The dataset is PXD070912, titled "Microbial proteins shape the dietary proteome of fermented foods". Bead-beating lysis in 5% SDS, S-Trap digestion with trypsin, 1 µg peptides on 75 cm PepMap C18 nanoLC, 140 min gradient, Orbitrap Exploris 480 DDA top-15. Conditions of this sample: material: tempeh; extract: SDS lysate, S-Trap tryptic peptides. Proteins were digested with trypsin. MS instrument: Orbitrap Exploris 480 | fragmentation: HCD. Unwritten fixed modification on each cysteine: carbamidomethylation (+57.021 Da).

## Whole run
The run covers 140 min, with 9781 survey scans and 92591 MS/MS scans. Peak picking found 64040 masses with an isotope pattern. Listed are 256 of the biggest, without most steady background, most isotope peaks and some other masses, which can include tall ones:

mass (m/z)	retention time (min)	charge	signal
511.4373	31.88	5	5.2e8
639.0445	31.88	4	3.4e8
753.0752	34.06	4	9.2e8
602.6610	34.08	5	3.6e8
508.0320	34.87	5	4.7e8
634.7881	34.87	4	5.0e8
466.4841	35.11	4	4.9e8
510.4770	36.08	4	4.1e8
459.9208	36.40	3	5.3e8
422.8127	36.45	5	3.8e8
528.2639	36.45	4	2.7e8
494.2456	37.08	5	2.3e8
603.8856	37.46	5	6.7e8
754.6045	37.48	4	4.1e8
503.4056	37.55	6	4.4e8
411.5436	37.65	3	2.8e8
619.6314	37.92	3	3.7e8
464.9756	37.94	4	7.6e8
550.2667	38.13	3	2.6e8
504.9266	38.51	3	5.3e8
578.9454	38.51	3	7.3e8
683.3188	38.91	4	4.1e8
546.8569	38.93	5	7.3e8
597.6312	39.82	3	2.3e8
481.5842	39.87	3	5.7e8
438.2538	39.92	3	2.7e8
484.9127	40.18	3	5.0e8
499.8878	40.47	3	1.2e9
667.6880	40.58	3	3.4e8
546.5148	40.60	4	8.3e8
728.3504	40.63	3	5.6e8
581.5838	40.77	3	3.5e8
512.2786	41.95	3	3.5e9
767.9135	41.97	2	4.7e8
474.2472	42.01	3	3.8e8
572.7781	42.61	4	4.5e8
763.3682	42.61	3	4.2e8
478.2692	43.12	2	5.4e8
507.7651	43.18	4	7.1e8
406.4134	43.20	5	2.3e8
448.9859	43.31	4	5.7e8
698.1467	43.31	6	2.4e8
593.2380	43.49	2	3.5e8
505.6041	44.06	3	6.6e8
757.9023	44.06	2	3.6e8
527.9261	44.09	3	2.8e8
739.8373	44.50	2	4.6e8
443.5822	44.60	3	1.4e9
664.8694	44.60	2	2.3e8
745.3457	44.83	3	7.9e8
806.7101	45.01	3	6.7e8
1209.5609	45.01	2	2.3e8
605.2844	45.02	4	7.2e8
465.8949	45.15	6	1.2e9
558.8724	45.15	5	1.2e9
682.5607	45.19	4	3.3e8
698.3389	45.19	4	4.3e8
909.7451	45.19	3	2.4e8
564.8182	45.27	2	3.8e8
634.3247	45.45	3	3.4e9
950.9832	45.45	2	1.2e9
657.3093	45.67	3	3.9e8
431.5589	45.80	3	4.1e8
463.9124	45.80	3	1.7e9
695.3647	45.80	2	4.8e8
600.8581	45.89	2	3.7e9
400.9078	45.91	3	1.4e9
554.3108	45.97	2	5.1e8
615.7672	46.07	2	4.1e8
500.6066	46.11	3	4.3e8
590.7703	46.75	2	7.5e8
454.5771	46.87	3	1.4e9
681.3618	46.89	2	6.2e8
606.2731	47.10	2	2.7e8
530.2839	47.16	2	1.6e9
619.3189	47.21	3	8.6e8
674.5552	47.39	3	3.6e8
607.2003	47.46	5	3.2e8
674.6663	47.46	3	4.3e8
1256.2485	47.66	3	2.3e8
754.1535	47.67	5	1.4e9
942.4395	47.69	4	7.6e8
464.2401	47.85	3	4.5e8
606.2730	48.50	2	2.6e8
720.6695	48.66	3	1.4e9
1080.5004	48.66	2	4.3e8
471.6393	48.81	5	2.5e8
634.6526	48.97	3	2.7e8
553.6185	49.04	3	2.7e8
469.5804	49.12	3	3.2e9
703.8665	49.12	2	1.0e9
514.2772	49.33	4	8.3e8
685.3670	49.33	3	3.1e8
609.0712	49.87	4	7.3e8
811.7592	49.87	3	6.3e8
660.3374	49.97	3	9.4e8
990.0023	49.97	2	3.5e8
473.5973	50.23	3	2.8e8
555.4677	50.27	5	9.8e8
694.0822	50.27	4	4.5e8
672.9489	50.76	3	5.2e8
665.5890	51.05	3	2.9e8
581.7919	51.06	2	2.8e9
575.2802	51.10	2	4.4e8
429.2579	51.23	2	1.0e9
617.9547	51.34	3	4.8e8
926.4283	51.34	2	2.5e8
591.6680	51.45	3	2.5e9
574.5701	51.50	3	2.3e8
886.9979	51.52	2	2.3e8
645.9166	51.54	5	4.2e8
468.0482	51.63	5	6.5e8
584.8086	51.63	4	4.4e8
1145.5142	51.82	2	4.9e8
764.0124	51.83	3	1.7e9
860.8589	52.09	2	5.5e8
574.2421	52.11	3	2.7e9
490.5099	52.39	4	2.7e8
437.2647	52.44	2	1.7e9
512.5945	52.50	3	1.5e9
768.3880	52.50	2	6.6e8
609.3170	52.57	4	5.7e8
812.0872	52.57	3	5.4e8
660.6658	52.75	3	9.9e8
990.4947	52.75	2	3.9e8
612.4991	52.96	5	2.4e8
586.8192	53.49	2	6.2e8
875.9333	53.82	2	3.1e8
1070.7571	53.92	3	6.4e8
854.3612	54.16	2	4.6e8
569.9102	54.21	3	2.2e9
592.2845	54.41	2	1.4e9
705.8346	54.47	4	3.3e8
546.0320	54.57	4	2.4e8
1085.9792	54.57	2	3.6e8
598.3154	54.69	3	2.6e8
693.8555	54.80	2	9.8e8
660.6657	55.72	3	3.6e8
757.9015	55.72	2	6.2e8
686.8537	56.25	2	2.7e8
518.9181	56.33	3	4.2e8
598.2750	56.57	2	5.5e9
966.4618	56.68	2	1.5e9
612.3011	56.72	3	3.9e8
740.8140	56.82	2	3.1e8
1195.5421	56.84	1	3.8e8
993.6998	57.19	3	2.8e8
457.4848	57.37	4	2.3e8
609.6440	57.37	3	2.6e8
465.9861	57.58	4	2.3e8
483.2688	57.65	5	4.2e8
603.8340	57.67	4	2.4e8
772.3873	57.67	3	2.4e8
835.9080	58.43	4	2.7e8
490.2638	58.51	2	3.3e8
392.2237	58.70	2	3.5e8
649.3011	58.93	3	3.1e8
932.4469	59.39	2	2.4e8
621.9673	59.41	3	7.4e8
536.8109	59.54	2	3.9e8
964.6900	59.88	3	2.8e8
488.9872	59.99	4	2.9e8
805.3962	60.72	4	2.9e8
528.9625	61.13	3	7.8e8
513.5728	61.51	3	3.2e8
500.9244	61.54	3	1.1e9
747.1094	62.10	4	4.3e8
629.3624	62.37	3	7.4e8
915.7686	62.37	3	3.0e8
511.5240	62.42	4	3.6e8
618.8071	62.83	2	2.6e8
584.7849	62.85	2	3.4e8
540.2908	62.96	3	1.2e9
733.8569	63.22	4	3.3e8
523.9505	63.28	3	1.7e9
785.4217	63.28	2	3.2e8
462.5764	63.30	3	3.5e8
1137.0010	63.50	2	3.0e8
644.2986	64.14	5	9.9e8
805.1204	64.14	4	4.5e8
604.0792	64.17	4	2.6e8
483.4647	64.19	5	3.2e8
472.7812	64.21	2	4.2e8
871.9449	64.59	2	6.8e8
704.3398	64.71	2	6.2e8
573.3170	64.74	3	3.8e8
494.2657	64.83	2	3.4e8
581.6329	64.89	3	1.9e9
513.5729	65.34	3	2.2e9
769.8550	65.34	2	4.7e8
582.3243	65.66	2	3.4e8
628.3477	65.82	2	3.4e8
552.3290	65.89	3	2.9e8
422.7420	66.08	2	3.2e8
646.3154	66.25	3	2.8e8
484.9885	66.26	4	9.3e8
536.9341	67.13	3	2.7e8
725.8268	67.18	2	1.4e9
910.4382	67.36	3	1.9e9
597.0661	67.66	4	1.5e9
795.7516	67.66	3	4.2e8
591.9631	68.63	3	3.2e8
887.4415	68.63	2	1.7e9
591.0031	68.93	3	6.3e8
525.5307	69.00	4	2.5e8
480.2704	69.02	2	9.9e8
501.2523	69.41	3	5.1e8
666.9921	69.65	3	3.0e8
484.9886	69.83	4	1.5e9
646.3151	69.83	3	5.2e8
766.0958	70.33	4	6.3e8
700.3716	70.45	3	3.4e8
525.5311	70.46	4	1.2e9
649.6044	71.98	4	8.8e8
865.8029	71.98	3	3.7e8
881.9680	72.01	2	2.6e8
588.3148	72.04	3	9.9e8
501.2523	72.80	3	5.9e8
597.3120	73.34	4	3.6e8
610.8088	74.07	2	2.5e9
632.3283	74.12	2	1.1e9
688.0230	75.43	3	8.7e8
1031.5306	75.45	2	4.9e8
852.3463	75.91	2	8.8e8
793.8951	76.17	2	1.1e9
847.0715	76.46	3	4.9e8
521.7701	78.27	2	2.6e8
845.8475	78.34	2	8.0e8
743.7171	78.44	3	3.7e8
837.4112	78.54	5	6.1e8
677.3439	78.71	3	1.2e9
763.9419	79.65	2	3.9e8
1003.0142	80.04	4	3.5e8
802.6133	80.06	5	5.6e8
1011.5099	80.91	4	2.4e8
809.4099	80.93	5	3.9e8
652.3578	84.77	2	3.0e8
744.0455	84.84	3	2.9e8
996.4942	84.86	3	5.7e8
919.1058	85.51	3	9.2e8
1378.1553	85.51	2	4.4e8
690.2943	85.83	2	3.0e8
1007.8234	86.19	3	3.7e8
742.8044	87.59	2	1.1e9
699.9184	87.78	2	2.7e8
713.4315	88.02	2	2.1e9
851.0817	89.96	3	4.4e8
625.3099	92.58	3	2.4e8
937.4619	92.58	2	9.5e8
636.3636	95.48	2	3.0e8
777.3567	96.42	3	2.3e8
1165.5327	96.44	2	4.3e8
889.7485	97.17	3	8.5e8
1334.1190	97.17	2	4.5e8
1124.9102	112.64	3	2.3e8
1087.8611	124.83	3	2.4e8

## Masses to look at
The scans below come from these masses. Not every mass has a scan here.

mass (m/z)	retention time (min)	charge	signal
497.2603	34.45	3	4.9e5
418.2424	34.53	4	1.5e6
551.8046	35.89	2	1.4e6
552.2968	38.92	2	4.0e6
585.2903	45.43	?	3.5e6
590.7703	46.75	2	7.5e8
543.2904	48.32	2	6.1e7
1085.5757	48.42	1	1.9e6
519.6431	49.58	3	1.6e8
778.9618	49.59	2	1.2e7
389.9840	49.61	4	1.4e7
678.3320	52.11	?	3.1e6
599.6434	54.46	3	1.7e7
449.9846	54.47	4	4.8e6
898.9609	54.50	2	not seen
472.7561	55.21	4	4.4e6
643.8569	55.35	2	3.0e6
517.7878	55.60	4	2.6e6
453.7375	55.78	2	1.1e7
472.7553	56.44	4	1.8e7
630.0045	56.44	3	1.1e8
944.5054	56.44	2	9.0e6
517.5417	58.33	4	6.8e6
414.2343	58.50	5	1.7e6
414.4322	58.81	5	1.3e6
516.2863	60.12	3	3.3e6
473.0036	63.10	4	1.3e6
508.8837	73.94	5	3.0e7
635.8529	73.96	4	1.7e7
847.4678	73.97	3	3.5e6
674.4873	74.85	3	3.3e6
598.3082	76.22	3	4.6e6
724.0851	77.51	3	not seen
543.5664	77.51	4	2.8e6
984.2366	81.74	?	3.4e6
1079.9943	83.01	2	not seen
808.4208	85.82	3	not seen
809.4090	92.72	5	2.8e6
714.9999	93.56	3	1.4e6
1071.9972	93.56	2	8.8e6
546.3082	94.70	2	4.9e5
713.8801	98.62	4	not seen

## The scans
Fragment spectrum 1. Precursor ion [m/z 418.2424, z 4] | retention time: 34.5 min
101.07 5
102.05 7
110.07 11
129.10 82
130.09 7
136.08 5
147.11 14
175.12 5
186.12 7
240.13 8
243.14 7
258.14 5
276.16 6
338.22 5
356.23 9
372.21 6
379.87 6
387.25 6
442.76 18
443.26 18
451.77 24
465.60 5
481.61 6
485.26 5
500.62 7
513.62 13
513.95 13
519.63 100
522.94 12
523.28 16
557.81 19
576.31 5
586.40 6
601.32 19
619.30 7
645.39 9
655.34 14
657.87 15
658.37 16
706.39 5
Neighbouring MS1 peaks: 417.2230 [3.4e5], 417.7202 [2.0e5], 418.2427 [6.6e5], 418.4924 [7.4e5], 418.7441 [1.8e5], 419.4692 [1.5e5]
Fragment annotation: 101.07 imm(Q) | 102.05 imm(E) | 129.10 y1-H2O | 130.09 y1-NH3 | 147.11 y1 | 186.12 GK internal | 243.14 GGK internal | 258.14 y2-H2O | 276.16 y2 | 338.22 b4-H2O | 356.23 b4 | 372.21 y9+++ | 387.25 y6++ | 442.76 y7-H2O++ | 443.26 y7-H2O++ iso1 | 451.77 y7++ | 465.60 b13+++ | 481.61 y12+++ | 500.62 y13+++ | 519.63 y14+++ | 557.81 y9++ | 601.32 y10++ | 645.39 y5 | 657.87 y11++ | 658.37 y11++ iso1
Possible identities:
  IGGKLSPDEKQKIEK (99%)

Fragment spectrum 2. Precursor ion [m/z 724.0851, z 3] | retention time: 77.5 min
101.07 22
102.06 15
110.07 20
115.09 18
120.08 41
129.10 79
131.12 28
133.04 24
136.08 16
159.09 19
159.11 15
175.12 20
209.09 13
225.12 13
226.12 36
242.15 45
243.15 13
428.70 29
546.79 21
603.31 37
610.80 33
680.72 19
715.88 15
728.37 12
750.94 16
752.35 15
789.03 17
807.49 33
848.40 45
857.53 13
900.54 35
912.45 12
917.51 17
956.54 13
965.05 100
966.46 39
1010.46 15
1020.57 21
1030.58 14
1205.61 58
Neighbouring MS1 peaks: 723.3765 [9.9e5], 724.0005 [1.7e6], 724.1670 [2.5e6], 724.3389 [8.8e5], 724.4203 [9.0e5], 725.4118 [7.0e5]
Fragment annotation: 101.07 imm(Q) | 102.06 imm(E) | 129.10 y1-H2O | 225.12 b2-NH3 | 242.15 b2 | 750.94 y13++ | 807.49 y14++ | 900.54 y16++ | 956.54 y17-NH3++ | 965.05 y17++ | 1020.57 y18-NH3++
Possible identities:
  LQESVIVEISKEQIRALSK (60%)
  none of these (40%)

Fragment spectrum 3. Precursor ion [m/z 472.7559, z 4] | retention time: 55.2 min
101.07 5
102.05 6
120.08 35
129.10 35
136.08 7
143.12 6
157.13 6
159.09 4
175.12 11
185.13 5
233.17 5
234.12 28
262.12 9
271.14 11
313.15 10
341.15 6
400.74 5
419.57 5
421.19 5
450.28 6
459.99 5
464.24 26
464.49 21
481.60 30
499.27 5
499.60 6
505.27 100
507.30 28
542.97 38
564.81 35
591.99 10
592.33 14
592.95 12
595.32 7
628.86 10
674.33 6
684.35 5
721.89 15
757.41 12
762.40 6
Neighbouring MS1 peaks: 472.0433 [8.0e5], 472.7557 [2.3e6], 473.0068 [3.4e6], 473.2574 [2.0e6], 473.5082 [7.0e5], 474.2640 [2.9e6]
Fragment annotation: 101.07 imm(Q) | 102.05 imm(E) | 120.08 imm(F) | 157.13 LA-CO internal | 175.12 y1 | 185.13 LA internal | 234.12 a2 | 262.12 b2 | 400.74 y6++ | 419.57 y10+++ | 450.28 y7++ | 481.60 y12+++ | 505.27 y13+++ | 507.30 y8++ | 542.97 y14+++ | 564.81 y9++ | 591.99 y15+++ | 592.33 y15+++ iso1 | 628.86 y10++ | 721.89 y12++ | 757.41 y13++
Possible identities:
  NFLAGEKDNVVRQIER (99%)

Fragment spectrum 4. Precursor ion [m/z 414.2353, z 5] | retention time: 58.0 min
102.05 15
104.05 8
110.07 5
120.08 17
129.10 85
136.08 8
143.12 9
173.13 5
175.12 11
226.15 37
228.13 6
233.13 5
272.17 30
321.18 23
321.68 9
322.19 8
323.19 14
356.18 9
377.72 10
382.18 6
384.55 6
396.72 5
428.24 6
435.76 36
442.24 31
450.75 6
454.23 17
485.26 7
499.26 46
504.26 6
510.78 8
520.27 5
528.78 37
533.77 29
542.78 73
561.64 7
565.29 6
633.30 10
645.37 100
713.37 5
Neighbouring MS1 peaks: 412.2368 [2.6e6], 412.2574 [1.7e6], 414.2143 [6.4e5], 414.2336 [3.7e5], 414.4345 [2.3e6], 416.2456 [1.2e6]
Fragment annotation: 102.05 imm(E) | 120.08 b2-NH3++ | 136.08 imm(Y) | 175.12 y1 | 226.15 PK internal | 272.17 y2 | 321.18 b5++ | 323.19 y5++ | 377.72 b6++ | 435.76 y7++ | 442.24 b7++ | 499.26 b8++ | 533.77 b9-H2O++ | 542.78 b9++ | 561.64 b14+++ | 645.37 y5
Possible identities:
  RVRNDLENSLPKPYLPR (99%)

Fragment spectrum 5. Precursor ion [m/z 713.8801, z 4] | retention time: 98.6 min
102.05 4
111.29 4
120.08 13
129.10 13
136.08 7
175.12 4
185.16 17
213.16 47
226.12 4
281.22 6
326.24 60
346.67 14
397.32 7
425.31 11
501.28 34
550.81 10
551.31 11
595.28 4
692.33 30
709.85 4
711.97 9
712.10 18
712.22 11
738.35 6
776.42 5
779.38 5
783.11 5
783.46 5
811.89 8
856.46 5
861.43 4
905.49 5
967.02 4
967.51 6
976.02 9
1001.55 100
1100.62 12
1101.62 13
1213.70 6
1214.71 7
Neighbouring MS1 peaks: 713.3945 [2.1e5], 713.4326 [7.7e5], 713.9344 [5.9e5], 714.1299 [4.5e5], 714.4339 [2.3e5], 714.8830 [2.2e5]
Fragment annotation: 102.05 imm(E) | 120.08 imm(F) | 136.08 imm(Y) | 175.12 y1 | 185.16 LV-CO internal | 213.16 LV internal | 326.24 ILV internal | 346.67 y6++ | 501.28 b9-NH3++ | 595.28 y5 | 692.33 y6 | 709.85 y13++ | 738.35 y14++ | 811.89 y15++ | 861.43 y16++ | 967.02 b18-H2O++ | 967.51 b18-NH3++ | 976.02 b18++ | 1001.55 b9-NH3 | 1213.70 b11-NH3 | 1214.71 b11-NH3 iso1
Possible identities:
  FKVQGFPTILVFGADKDSPIPYEGAR (90%)

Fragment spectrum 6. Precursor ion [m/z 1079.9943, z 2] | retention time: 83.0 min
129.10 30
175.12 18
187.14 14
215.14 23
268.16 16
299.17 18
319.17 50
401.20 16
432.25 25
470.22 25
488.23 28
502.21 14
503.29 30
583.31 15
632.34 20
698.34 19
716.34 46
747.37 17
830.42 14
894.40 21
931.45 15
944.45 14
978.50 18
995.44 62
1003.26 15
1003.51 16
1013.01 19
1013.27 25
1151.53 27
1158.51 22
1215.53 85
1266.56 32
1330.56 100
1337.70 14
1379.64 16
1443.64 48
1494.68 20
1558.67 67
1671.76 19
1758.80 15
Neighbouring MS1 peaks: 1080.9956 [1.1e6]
Fragment annotation: 175.12 y1 | 187.14 a2 | 215.14 b2 | 268.16 b3-H2O | 319.17 y3 | 401.20 b4 | 432.25 y4 | 470.22 b5-H2O | 488.23 b5 | 503.29 y5 | 583.31 b6-H2O | 632.34 y6 | 698.34 b7-H2O | 716.34 b7 | 747.37 y7 | 894.40 y8 | 931.45 y9-CH4SO | 944.45 b9 | 995.44 y9 | 1151.53 y11-CH4SO | 1158.51 y10 | 1215.53 y11 | 1266.56 y12-CH4SO | 1330.56 y12 | 1379.64 y13-CH4SO | 1443.64 y13 | 1494.68 y14-CH4SO | 1558.67 y14 | 1671.76 y15
Possible identities:
  ITADSLDLDGYTM[+15.9949]DEALGSR (99%)

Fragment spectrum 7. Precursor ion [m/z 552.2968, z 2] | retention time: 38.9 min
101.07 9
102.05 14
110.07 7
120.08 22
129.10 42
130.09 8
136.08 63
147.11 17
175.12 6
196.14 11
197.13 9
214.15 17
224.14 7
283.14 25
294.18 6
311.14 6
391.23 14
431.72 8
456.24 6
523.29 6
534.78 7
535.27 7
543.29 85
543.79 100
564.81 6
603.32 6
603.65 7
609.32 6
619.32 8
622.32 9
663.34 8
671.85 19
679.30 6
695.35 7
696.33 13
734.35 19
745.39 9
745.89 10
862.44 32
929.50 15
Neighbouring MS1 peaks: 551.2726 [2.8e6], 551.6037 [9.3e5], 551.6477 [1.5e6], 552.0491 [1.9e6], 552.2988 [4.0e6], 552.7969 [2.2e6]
Fragment annotation: 101.07 a1 | 120.08 imm(F) | 129.10 y1-H2O | 130.09 y1-NH3 | 147.11 y1 | 214.15 a2 | 224.14 b2-H2O | 294.18 y2 | 391.23 y3 | 431.72 y7++ | 543.29 precursor-H2O++ | 543.79 precursor-NH3++ | 619.32 y5 | 695.35 b6-H2O | 696.33 b6-NH3 | 734.35 y6 | 862.44 y7
Possible identities:
  QIKN[+0.9840]NNPFK (95%)

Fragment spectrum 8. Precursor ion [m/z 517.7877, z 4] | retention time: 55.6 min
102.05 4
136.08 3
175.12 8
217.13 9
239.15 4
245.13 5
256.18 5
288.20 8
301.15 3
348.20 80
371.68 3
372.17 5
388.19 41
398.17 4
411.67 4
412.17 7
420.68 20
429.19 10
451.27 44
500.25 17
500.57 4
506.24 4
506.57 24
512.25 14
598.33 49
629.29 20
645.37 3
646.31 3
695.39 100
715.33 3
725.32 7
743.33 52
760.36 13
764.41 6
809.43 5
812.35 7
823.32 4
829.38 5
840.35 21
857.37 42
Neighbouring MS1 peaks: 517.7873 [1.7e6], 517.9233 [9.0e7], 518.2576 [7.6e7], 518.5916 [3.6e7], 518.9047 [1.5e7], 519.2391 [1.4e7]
Fragment annotation: none
Possible identities: unidentified

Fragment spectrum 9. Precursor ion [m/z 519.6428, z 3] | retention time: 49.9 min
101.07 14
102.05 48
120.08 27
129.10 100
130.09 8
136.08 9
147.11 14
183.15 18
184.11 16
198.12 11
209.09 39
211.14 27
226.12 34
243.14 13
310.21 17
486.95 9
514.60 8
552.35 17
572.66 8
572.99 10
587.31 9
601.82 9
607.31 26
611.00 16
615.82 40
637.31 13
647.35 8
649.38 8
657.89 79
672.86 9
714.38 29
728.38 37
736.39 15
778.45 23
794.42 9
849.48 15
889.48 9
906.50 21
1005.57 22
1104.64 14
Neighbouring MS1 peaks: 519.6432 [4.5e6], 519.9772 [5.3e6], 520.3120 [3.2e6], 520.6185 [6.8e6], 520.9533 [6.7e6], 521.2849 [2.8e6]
Fragment annotation: 101.07 imm(Q) | 120.08 imm(F) | 129.10 y1-H2O | 130.09 y1-NH3 | 147.11 y1 | 226.12 b2-NH3 | 243.14 b2 | 310.21 PLV internal | 552.35 b5 | 649.38 y11-NH3++ | 657.89 y11++ | 778.45 y6 | 889.48 y7-NH3 | 906.50 y7 | 1005.57 y8 | 1104.64 y9
Possible identities:
  NKPLVVQFQKLDK (99%)

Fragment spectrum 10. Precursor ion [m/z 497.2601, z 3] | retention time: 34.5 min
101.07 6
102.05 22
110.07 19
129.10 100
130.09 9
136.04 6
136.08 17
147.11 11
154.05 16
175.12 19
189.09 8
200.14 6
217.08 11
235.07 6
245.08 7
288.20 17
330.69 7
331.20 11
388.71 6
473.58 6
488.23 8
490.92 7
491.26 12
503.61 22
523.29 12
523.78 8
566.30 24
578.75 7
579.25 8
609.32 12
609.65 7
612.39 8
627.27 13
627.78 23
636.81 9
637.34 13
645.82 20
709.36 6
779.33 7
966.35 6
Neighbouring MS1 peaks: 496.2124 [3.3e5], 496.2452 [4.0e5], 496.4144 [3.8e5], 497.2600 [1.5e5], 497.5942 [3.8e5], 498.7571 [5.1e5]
Fragment annotation: 102.05 imm(E) | 110.07 imm(H) | 129.10 y1-H2O | 130.09 y1-NH3 | 136.08 imm(Y) | 147.11 y1 | 200.14 b2 | 473.58 y12+++ | 491.26 precursor-H2O+++ | 523.78 y9++ | 612.39 y5 | 636.81 y11-H2O++ | 645.82 y11++ | 779.33 b7
Possible identities:
  AKDEGYDVSKLHK (90%)

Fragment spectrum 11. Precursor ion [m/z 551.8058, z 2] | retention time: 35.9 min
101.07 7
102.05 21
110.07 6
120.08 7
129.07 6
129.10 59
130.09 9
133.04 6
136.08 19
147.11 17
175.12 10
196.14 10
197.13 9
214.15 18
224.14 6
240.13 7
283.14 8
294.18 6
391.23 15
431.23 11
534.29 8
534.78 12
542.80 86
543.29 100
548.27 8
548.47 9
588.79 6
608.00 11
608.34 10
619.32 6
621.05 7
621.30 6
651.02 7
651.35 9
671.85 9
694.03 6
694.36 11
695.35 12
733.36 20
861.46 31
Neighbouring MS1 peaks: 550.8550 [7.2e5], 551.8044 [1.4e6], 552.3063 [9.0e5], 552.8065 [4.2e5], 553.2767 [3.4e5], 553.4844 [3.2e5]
Relative to scan 7, this peptide measures about 0.98 Da lighter. Shared peaks include scan 7's y1, y2, y3 and y5. Moved by the same mass, divided by the ion's charge: that scan's y6 to 733.36, y7 to 861.46, y7++ to 431.23.
Fragment annotation: 101.07 a1 | 120.08 imm(F) | 129.10 y1-H2O | 130.09 y1-NH3 | 147.11 y1 | 214.15 a2 | 224.14 b2-H2O | 294.18 y2 | 391.23 y3 | 431.23 y7++ | 542.80 precursor-H2O++ | 543.29 precursor-NH3++ | 619.32 y5 | 694.36 b6-H2O | 695.35 b6-NH3 | 733.36 y6 | 861.46 y7
Possible identities:
  QIKNNNPFK (99%)

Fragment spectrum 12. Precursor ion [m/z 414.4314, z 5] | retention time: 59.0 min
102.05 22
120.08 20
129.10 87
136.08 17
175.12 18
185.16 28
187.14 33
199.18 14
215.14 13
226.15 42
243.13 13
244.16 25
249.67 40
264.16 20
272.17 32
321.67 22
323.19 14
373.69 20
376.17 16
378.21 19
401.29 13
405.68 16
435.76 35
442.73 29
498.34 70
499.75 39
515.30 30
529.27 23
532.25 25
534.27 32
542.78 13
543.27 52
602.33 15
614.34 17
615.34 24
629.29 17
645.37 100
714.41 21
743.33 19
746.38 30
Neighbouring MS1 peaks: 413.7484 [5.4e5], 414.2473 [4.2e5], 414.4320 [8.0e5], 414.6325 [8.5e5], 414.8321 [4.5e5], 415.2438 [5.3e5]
Against scan 4, this peptide measures about 0.98 Da heavier. Recurring here: that scan's y1, y2, y5, y5++ and y7++. Moved by the same mass, divided by the ion's charge: scan 4's b5++ to 321.67, b6++ to 378.21, b7++ to 442.73, b8++ to 499.75, b9++ to 543.27.
Fragment annotation: 102.05 imm(E) | 120.08 b2-NH3++ | 136.08 imm(Y) | 175.12 y1 | 264.16 b4++ | 272.17 y2 | 321.67 b5++ | 323.19 y5++ | 378.21 b6++ | 435.76 y7++ | 442.73 b7++ | 499.75 b8++ | 534.27 b9-H2O++ | 543.27 b9++ | 645.37 y5
Possible identities:
  RVRN[+0.9840]DLENSLPKPYLPR (90%)

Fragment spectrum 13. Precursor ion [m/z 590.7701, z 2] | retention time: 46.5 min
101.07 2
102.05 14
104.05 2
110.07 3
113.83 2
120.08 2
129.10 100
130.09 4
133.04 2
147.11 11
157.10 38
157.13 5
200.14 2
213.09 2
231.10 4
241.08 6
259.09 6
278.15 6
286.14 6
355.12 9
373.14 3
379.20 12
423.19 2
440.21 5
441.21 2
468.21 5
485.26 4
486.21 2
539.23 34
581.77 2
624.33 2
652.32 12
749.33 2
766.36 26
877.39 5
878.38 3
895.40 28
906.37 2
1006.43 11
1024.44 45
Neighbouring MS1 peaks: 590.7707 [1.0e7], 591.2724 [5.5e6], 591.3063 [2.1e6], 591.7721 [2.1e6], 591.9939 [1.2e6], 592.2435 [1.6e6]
Fragment annotation: 102.05 imm(E) | 104.05 imm(M) | 129.10 a2 | 130.09 y1-NH3 | 133.04 imm(C(cam)) | 147.11 y1 | 157.10 b2 | 231.10 EE-CO internal | 241.08 EE-H2O internal | 259.09 EE internal | 278.15 y2 | 286.14 b3 | 355.12 EEN-H2O internal | 373.14 EEN internal | 379.20 y3 | 539.23 y4 | 581.77 precursor-H2O++ | 652.32 y5 | 749.33 y6-NH3 | 766.36 y6 | 877.39 y7-H2O | 878.38 y7-NH3 | 895.40 y7 | 1006.43 y8-H2O | 1024.44 y8
Possible identities:
  GVEENICTMK (99%)

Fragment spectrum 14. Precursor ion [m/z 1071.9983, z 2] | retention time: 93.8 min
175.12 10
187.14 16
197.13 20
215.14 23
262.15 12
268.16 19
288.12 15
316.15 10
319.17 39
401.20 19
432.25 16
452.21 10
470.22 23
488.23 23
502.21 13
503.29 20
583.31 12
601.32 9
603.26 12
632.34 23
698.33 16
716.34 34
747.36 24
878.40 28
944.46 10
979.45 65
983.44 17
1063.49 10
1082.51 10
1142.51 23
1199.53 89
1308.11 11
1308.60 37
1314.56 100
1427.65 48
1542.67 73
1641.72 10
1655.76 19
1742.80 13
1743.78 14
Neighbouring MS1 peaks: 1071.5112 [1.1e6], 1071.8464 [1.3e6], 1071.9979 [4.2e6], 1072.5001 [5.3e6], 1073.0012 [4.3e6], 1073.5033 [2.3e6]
Against scan 6, this peptide measures about 15.99 Da lighter. Recurring here: that scan's b7, b9, y1, y3, y4, y5, y6 and y7. Moved by the same mass: scan 6's y8 to 878.40, y9 to 979.45, y10 to 1142.51, y11 to 1199.53, y12 to 1314.56.
Fragment annotation: 175.12 y1 | 187.14 a2 | 197.13 b2-H2O | 215.14 b2 | 262.15 y2 | 268.16 b3-H2O | 288.12 TAD internal | 316.15 DSL internal | 319.17 y3 | 401.20 b4 | 432.25 y4 | 470.22 b5-H2O | 488.23 b5 | 503.29 y5 | 583.31 b6-H2O | 601.32 b6 | 632.34 y6 | 698.33 b7-H2O | 716.34 b7 | 747.36 y7 | 878.40 y8 | 944.46 b9 | 979.45 y9 | 1142.51 y10 | 1199.53 y11 | 1314.56 y12 | 1427.65 y13 | 1542.67 y14 | 1655.76 y15
Possible identities:
  ITADSLDLDGYTMDEALGSR (99%)

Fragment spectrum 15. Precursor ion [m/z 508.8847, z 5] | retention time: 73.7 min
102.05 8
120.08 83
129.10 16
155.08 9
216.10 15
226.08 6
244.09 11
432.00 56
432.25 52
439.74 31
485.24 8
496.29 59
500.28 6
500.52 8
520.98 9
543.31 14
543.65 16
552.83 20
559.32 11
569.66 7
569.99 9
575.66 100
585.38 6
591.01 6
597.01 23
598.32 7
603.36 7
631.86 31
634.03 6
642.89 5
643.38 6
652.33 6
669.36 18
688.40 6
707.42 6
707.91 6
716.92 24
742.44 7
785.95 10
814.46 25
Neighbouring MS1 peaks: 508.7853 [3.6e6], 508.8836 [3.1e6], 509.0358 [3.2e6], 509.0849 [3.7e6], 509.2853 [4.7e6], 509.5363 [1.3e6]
Fragment annotation: 102.05 imm(E) | 120.08 imm(F) | 216.10 GSA internal | 485.24 b4 | 543.31 y14+++ | 543.65 y14+++ iso1 | 575.66 y15+++ | 585.38 y9++ | 598.32 b5 | 642.89 y10++ | 652.33 b6-NH3 | 669.36 b6 | 742.44 y12++ | 785.95 y13++ | 814.46 y14++
Possible identities:
  QVQELAFPGSAQDVERLLKKQR (90%)

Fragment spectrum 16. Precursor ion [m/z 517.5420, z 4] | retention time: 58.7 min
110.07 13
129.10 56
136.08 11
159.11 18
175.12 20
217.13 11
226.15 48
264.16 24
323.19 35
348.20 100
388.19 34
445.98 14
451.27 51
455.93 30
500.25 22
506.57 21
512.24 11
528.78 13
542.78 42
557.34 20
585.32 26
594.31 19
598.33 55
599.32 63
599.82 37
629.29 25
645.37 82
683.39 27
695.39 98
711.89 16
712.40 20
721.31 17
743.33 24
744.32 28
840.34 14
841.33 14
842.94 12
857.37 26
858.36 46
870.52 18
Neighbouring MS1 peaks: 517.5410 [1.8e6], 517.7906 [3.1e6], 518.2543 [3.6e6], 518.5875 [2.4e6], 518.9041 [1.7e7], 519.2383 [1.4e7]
Same neutral mass as scan 4, in a different charge state. The peaks in common include scan 4's b9++, y1, y5 and y5++.
Fragment annotation: 136.08 imm(Y) | 175.12 y1 | 323.19 y5++ | 542.78 b9++ | 599.32 b10++ | 645.37 y5 | 711.89 b12++ | 712.40 b12++ iso1 | 870.52 y7
Possible identities:
  RVRNDLENSLPKPYLPR (90%)
Likely co-fragmented peptide: VREDENNPFYLR (3+, m/z 517.92): 451.27 y3 | 500.25 b4 | 598.33 y4 | 629.29 b5 | 695.39 y5 | 743.33 b6 | 857.37 b7

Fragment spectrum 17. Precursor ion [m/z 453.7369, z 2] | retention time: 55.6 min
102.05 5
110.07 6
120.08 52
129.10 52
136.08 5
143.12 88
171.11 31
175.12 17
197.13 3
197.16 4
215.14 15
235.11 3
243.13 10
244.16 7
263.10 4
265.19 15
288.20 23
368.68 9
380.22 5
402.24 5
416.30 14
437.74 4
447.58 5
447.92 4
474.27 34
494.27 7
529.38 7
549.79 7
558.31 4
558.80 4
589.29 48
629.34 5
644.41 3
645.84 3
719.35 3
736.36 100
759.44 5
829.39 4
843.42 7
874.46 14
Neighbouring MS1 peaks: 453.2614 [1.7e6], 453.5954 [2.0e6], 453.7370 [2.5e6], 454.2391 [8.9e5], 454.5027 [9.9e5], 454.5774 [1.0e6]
Fragment annotation: 102.05 imm(E) | 120.08 imm(F) | 143.12 a2 | 171.11 b2 | 175.12 y1 | 215.14 EL-CO internal | 235.11 FD-CO internal | 243.13 EL internal | 263.10 FD internal | 288.20 y2 | 368.68 y6++ | 474.27 y4 | 589.29 y5 | 736.36 y6
Possible identities:
  AVFDGELR (99%)

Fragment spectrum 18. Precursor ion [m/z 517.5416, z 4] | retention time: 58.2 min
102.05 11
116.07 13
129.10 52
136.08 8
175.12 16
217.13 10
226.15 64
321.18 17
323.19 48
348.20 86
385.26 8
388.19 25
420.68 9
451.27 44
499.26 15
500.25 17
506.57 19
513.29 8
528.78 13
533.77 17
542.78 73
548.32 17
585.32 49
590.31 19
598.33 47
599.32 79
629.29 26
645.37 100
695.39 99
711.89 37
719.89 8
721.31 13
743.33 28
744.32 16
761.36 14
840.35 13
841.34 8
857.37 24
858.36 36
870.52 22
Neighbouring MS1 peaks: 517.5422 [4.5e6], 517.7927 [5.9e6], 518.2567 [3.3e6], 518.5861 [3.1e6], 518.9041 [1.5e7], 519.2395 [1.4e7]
Same precursor as scan 16 and at about the same time. The peaks in common include scan 16's b9++, b10++, b12++, y1, y5, y5++ and y7.
Fragment annotation: 102.05 imm(E) | 136.08 imm(Y) | 175.12 y1 | 321.18 b5++ | 323.19 y5++ | 385.26 y3 | 499.26 b8++ | 513.29 precursor-NH3++++ | 533.77 b9-H2O++ | 542.78 b9++ | 548.32 y4 | 590.31 b10-H2O++ | 599.32 b10++ | 645.37 y5 | 711.89 b12++ | 870.52 y7
Possible identities:
  RVRNDLENSLPKPYLPR (99%)
Likely co-fragmented peptide: VREDENNPFYLR (3+, m/z 517.92): 451.27 y3 | 500.25 b4 | 598.33 y4 | 629.29 b5 | 695.39 y5 | 743.33 b6 | 857.37 b7

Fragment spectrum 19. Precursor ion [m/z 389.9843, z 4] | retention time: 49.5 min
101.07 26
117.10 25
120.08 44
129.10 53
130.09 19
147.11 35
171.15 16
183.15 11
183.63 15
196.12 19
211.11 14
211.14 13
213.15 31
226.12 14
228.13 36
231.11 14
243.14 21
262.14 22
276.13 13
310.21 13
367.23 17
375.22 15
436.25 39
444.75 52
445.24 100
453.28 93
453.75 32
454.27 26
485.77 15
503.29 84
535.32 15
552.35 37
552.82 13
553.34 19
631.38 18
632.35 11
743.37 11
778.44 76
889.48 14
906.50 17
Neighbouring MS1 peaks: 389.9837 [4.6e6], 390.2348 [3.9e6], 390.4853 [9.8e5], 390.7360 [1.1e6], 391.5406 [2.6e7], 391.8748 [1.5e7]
The same neutral mass as scan 9, in a different charge state and at about the same time. Recurring here: that scan's b2, b5, y1, y6 and y7.
Fragment annotation: 101.07 imm(Q) | 120.08 imm(F) | 129.10 y1-H2O | 130.09 y1-NH3 | 147.11 y1 | 183.15 PL-CO internal | 211.14 PL internal | 226.12 b2-NH3 | 228.13 VQ internal | 243.14 b2 | 262.14 y2 | 276.13 QF internal | 310.21 PLV internal | 375.22 y3 | 436.25 b4-NH3 | 444.75 y7-H2O++ | 445.24 y7-NH3++ | 453.28 b4 | 453.75 y7++ | 503.29 y8++ | 535.32 b5-NH3 | 552.35 b5 | 552.82 y9++ | 631.38 y5 | 778.44 y6 | 889.48 y7-NH3 | 906.50 y7
Possible identities:
  NKPLVVQFQKLDK (99%)

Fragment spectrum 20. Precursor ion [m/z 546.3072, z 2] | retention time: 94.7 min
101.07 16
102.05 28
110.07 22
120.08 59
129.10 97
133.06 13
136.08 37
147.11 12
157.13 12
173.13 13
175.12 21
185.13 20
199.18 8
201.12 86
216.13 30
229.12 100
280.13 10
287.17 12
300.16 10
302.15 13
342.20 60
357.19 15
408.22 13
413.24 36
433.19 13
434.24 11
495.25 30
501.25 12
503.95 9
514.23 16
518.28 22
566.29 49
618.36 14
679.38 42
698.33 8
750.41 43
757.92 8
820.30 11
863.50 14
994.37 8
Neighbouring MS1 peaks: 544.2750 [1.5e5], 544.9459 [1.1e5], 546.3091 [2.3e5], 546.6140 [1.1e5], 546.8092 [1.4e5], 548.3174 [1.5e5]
Fragment annotation: 120.08 imm(F) | 133.06 y1 | 157.13 LA-CO internal | 185.13 LA internal | 201.12 a2 | 216.13 SK internal | 229.12 b2 | 280.13 y2 | 287.17 ASK internal | 342.20 b3 | 408.22 y3 | 413.24 b4 | 434.24 ASKF internal | 495.25 y4 | 566.29 y5 | 679.38 y6 | 750.41 y7 | 863.50 y8
Possible identities:
  DLLALASKFN (99%)

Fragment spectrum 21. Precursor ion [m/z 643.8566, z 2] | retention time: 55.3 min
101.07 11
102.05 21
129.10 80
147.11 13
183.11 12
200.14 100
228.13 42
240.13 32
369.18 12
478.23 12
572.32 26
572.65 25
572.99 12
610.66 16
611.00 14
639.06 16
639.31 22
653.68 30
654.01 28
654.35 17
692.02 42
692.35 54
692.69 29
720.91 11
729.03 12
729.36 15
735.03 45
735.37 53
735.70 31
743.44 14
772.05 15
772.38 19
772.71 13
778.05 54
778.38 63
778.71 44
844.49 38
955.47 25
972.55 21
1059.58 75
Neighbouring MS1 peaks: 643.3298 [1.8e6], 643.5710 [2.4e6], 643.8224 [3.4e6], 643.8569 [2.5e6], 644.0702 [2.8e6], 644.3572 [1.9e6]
Fragment annotation: 101.07 imm(Q) | 129.10 y1-H2O | 147.11 y1 | 200.14 a2 | 228.13 b2 | 743.44 y7 | 844.49 y8 | 972.55 y9 | 1059.58 y10
Possible identities:
  NLSQTNLNALAK (90%)

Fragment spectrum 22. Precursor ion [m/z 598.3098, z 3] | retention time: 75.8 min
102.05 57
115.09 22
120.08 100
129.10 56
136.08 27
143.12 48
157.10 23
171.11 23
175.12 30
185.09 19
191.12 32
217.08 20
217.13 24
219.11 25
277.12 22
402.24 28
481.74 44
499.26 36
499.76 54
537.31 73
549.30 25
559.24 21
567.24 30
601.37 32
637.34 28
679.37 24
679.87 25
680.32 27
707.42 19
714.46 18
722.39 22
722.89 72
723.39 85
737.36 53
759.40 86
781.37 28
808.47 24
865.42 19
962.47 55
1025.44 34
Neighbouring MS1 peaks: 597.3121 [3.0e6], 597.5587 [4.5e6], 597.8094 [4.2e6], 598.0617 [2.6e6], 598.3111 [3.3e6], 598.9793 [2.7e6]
Fragment annotation: 102.05 imm(E) | 120.08 imm(F) | 136.08 imm(Y) | 175.12 y1 | 191.12 a2 | 219.11 b2 | 481.74 y8++ | 737.36 y6 | 865.42 y7 | 962.47 y8
Possible identities:
  AFTPLTVTPQGEYNVR (90%)

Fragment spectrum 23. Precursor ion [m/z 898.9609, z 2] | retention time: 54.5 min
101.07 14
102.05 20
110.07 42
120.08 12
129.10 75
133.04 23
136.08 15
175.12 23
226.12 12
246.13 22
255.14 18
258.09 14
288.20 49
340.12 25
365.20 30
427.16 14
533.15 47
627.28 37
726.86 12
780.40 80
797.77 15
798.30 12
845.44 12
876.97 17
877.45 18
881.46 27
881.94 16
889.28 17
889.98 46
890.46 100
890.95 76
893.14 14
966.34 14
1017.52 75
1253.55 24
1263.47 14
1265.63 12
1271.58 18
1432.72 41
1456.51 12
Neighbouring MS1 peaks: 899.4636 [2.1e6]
Fragment annotation: 110.07 imm(H) | 120.08 imm(F) | 136.08 imm(Y) | 175.12 y1 | 255.14 y2-NH3 | 365.20 b3 | 780.40 y6 | 1017.52 b10 | 1265.63 b12 | 1432.72 y13
Possible identities:
  HARPVLGGNDTFPYPR (80%)
  none of these (20%)

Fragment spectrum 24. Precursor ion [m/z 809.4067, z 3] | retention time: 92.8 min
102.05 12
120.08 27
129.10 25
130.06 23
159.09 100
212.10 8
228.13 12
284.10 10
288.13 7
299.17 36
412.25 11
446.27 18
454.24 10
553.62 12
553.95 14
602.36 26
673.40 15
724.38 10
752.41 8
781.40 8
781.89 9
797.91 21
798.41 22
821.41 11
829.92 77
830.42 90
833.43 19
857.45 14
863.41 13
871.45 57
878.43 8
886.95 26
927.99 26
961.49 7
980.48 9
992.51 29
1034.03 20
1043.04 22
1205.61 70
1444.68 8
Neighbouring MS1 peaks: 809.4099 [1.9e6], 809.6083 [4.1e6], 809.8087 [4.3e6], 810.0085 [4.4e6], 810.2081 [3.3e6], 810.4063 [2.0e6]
Fragment annotation: 102.05 imm(E) | 120.08 imm(F) | 863.41 y8
Possible identities:
  GIPESFKQISEFSLGENFSPGR (50%)
  none of these (50%)
Likely co-fragmented peptide: LNALKPDNRIESEGGFIETWNPNNKPFQCAGVALSR (5+, m/z 809.41): 228.13 b2 | 299.17 b3 | 412.25 b4 | 446.27 y4 | 602.36 y6 | 673.40 y7 | 833.43 y8 | 961.49 y9 | 1205.61 y11

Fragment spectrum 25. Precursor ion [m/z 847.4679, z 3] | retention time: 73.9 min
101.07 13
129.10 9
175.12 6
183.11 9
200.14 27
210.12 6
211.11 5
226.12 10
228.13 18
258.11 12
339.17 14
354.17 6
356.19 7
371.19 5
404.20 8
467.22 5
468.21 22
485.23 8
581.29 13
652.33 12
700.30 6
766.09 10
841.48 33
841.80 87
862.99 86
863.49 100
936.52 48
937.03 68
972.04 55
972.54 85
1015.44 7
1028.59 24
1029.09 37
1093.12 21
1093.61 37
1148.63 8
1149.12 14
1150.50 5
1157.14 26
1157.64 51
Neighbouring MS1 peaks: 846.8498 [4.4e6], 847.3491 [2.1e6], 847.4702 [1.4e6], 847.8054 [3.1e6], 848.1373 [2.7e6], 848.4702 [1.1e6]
Fragment annotation: 101.07 a1 | 175.12 y1 | 200.14 a2 | 210.12 b2-H2O | 211.11 b2-NH3 | 228.13 b2 | 258.11 QE internal | 339.17 b3-NH3 | 356.19 b3 | 371.19 QEL internal | 467.22 b4-H2O | 468.21 b4-NH3 | 485.23 b4 | 581.29 b5-NH3 | 652.33 b6-NH3 | 841.80 precursor-NH3+++ | 862.99 y15++ | 863.49 y15++ iso1 | 936.52 y16++ | 937.03 y16++ iso1 | 972.04 y17++ | 972.54 y17++ iso1 | 1028.59 y18++ | 1029.09 y18++ iso1 | 1148.63 y20-NH3++ | 1149.12 y20-NH3++ iso1 | 1157.14 y20++ | 1157.64 y20++ iso1
Possible identities:
  QVQELAFPGSAQDVERLLKKQR (90%)

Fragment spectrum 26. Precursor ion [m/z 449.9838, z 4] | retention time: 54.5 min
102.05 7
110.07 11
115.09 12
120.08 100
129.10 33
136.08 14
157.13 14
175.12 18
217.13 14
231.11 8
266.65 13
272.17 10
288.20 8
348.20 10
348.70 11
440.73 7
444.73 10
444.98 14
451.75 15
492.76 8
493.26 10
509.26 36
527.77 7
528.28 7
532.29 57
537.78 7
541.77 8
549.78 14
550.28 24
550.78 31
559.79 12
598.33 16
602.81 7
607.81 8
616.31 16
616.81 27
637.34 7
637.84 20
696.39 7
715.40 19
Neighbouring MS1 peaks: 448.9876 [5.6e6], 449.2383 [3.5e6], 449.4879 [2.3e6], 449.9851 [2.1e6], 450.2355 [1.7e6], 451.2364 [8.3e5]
Fragment annotation: 110.07 imm(H) | 120.08 imm(F) | 136.08 imm(Y) | 175.12 y1 | 266.65 y4++ | 272.17 y2 | 451.75 b9++ | 509.26 b10++ | 532.29 y4 | 550.78 b11-H2O++ | 559.79 b11++
Possible identities:
  HARPVLGGNDTFPYPR (90%)

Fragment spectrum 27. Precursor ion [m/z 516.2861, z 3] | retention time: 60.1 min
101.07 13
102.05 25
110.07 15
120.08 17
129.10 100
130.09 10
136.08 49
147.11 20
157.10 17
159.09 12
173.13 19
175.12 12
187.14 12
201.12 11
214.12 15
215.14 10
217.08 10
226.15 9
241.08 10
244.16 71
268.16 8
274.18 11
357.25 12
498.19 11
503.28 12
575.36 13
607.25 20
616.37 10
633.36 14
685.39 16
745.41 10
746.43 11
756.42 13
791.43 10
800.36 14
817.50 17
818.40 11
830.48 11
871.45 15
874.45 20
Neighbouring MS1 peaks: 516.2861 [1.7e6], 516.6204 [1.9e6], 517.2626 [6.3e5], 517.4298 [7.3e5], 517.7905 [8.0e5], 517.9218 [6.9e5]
Fragment annotation: 129.10 y1-H2O | 130.09 y1-NH3 | 136.08 imm(Y) | 147.11 y1 | 226.15 y2-H2O | 244.16 y2 | 357.25 y3 | 575.36 b5 | 685.39 y6 | 756.42 y7 | 791.43 b7 | 871.45 y8
Possible identities:
  YKALVTDADNVIPK (99%)

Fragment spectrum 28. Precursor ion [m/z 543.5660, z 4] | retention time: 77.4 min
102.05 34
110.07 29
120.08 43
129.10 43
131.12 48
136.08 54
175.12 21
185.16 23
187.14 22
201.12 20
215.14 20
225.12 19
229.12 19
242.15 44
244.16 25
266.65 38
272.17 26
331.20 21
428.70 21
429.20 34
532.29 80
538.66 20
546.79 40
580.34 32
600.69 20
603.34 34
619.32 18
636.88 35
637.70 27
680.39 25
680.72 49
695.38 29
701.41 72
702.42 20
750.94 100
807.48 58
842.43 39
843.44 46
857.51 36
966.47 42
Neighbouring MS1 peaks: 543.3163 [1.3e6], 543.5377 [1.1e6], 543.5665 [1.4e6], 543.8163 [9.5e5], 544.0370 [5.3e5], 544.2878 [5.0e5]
Fragment annotation: 102.05 imm(E) | 129.10 y1-H2O | 201.12 y4-NH3++ | 225.12 b2-NH3 | 242.15 b2 | 538.66 y14+++ | 580.34 y10++ | 600.69 y16+++ | 636.88 y11++ | 701.41 y12++ | 750.94 y13++ | 807.48 y14++
Possible identities:
  LQESVIVEISKEQIRALSK selected as M+1 (90%)

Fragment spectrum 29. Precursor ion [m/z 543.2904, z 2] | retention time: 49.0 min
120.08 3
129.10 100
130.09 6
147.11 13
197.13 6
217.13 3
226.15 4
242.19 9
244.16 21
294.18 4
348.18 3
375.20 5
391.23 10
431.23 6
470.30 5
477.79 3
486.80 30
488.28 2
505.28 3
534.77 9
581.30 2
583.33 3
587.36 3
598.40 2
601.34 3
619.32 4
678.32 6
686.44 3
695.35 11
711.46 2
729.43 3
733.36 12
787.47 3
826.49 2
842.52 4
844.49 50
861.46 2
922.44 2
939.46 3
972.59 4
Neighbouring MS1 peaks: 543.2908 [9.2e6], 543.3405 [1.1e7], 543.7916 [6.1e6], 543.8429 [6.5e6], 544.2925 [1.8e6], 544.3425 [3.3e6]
Relative to scan 11, this peptide measures about 17.03 Da lighter. The peaks in common include that scan's y1, y2, y3, y5, y6, y7 and y7++.
Fragment annotation: 120.08 imm(F) | 129.10 y1-H2O | 130.09 y1-NH3 | 147.11 y1 | 197.13 a2 | 294.18 y2 | 348.18 b6++ | 391.23 y3 | 431.23 y7++ | 505.28 y4 | 581.30 b5 | 619.32 y5 | 678.32 b6-NH3 | 695.35 b6 | 733.36 y6 | 861.46 y7 | 922.44 b8-NH3 | 939.46 b8
Possible identities:
  [-17.0265]-QIKNNNPFK (99%)

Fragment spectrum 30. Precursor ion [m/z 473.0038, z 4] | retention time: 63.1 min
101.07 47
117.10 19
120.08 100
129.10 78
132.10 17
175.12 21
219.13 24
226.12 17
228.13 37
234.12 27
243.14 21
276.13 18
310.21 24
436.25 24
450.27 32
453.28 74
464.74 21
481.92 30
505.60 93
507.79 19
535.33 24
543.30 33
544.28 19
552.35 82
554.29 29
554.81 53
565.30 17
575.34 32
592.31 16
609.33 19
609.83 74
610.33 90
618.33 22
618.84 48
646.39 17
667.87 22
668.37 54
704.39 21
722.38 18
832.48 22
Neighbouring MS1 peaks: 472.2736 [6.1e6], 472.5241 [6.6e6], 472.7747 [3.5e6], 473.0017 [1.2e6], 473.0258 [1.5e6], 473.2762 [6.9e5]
Compared with scan 3, the neutral mass is about 0.99 Da heavier. Shared peaks include scan 3's y1 and y7++. Moved by the same mass, divided by the ion's charge: scan 3's y8++ to 507.79, y9++ to 565.30, y12++ to 722.38, y12+++ to 481.92, y13+++ to 505.60.
Fragment annotation: 101.07 imm(Q) | 120.08 imm(F) | 175.12 y1 | 234.12 a2 | 450.27 y7++ | 481.92 y12+++ | 505.60 y13+++ | 507.79 y8++ | 543.30 y14+++ | 565.30 y9++ | 722.38 y12++
Possible identities:
  NFLAGEKDN[+0.9840]VVRQIER (80%)
  none of these (20%)

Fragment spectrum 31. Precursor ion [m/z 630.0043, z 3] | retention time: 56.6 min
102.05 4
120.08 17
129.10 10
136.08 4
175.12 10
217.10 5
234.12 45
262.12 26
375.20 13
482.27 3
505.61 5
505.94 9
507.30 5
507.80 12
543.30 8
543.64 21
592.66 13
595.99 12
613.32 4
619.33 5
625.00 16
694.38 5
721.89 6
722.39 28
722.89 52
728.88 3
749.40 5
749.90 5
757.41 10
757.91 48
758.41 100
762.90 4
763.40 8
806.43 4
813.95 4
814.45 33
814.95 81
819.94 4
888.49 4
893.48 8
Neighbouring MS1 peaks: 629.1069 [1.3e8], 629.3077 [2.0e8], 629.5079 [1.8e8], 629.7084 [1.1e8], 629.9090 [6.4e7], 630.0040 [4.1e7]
Same neutral mass as scan 3, in a different charge state. Shared peaks include that scan's b2, y1, y8++, y12++ and y13++.
Fragment annotation: 102.05 imm(E) | 120.08 imm(F) | 175.12 y1 | 234.12 a2 | 262.12 b2 | 375.20 b3 | 507.30 y8++ | 721.89 y12++ | 757.41 y13++ | 813.95 y14++
Possible identities:
  NFLAGEKDNVVRQIER (90%)

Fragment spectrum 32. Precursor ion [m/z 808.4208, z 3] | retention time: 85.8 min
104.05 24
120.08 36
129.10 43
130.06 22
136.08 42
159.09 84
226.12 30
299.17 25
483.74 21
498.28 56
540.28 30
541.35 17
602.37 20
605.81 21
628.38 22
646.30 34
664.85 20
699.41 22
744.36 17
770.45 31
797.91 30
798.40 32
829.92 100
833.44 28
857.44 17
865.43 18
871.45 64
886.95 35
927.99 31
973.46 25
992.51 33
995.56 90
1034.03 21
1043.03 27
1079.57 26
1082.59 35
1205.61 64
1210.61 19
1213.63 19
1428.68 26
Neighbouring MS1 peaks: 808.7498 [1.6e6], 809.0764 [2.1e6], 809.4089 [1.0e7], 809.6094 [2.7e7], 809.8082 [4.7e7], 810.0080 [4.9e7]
Fragment annotation: 104.05 imm(M) | 226.12 GAP internal | 483.74 b10++ | 498.28 y10++ | 540.28 b11++ | 541.35 y5 | 605.81 b12++ | 628.38 y6 | 699.41 y7 | 770.45 y8 | 798.40 b8 | 995.56 y10 | 1079.57 b11 | 1082.59 y11 | 1210.61 b12 | 1213.63 y12 | 1428.68 b14
Possible identities:
  GDRLPMGAPALMMSPQAASPGLVR (90%)

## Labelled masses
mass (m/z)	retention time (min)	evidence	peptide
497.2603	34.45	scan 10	AKDEGYDVSKLHK
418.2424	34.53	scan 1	IGGKLSPDEKQKIEK
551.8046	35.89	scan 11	QIKNNNPFK
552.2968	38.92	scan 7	QIKN[+0.9840]NNPFK
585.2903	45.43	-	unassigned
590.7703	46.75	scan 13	GVEENICTMK
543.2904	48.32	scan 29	[-17.0265]-QIKNNNPFK
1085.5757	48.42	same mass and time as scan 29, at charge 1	[-17.0265]-QIKNNNPFK
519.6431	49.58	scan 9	NKPLVVQFQKLDK
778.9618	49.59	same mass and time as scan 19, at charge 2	NKPLVVQFQKLDK
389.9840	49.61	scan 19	NKPLVVQFQKLDK
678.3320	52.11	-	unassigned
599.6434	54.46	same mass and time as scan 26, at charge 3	HARPVLGGNDTFPYPR
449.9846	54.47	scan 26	HARPVLGGNDTFPYPR
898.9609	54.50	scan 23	HARPVLGGNDTFPYPR (uncertain)
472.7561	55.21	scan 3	NFLAGEKDNVVRQIER
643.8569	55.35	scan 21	NLSQTNLNALAK
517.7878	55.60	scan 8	unassigned
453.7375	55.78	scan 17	AVFDGELR
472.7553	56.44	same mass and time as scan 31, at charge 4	NFLAGEKDNVVRQIER
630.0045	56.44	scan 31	NFLAGEKDNVVRQIER
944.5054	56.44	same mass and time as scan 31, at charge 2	NFLAGEKDNVVRQIER
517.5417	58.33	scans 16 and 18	RVRNDLENSLPKPYLPR
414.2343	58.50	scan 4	RVRNDLENSLPKPYLPR
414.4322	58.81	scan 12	RVRN[+0.9840]DLENSLPKPYLPR
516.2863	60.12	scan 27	YKALVTDADNVIPK
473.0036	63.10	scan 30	NFLAGEKDN[+0.9840]VVRQIER (uncertain)
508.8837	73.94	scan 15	QVQELAFPGSAQDVERLLKKQR
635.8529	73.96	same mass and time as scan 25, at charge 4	QVQELAFPGSAQDVERLLKKQR
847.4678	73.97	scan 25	QVQELAFPGSAQDVERLLKKQR
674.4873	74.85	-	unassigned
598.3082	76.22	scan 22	AFTPLTVTPQGEYNVR
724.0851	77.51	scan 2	LQESVIVEISKEQIRALSK (uncertain)
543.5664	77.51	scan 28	LQESVIVEISKEQIRALSK selected as M+1
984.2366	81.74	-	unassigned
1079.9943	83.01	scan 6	ITADSLDLDGYTM[+15.9949]DEALGSR
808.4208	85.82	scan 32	GDRLPMGAPALMMSPQAASPGLVR
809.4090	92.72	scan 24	GIPESFKQISEFSLGENFSPGR (uncertain)
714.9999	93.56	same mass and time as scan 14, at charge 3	ITADSLDLDGYTMDEALGSR
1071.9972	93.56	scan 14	ITADSLDLDGYTMDEALGSR
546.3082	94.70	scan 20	DLLALASKFN
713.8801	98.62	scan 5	FKVQGFPTILVFGADKDSPIPYEGAR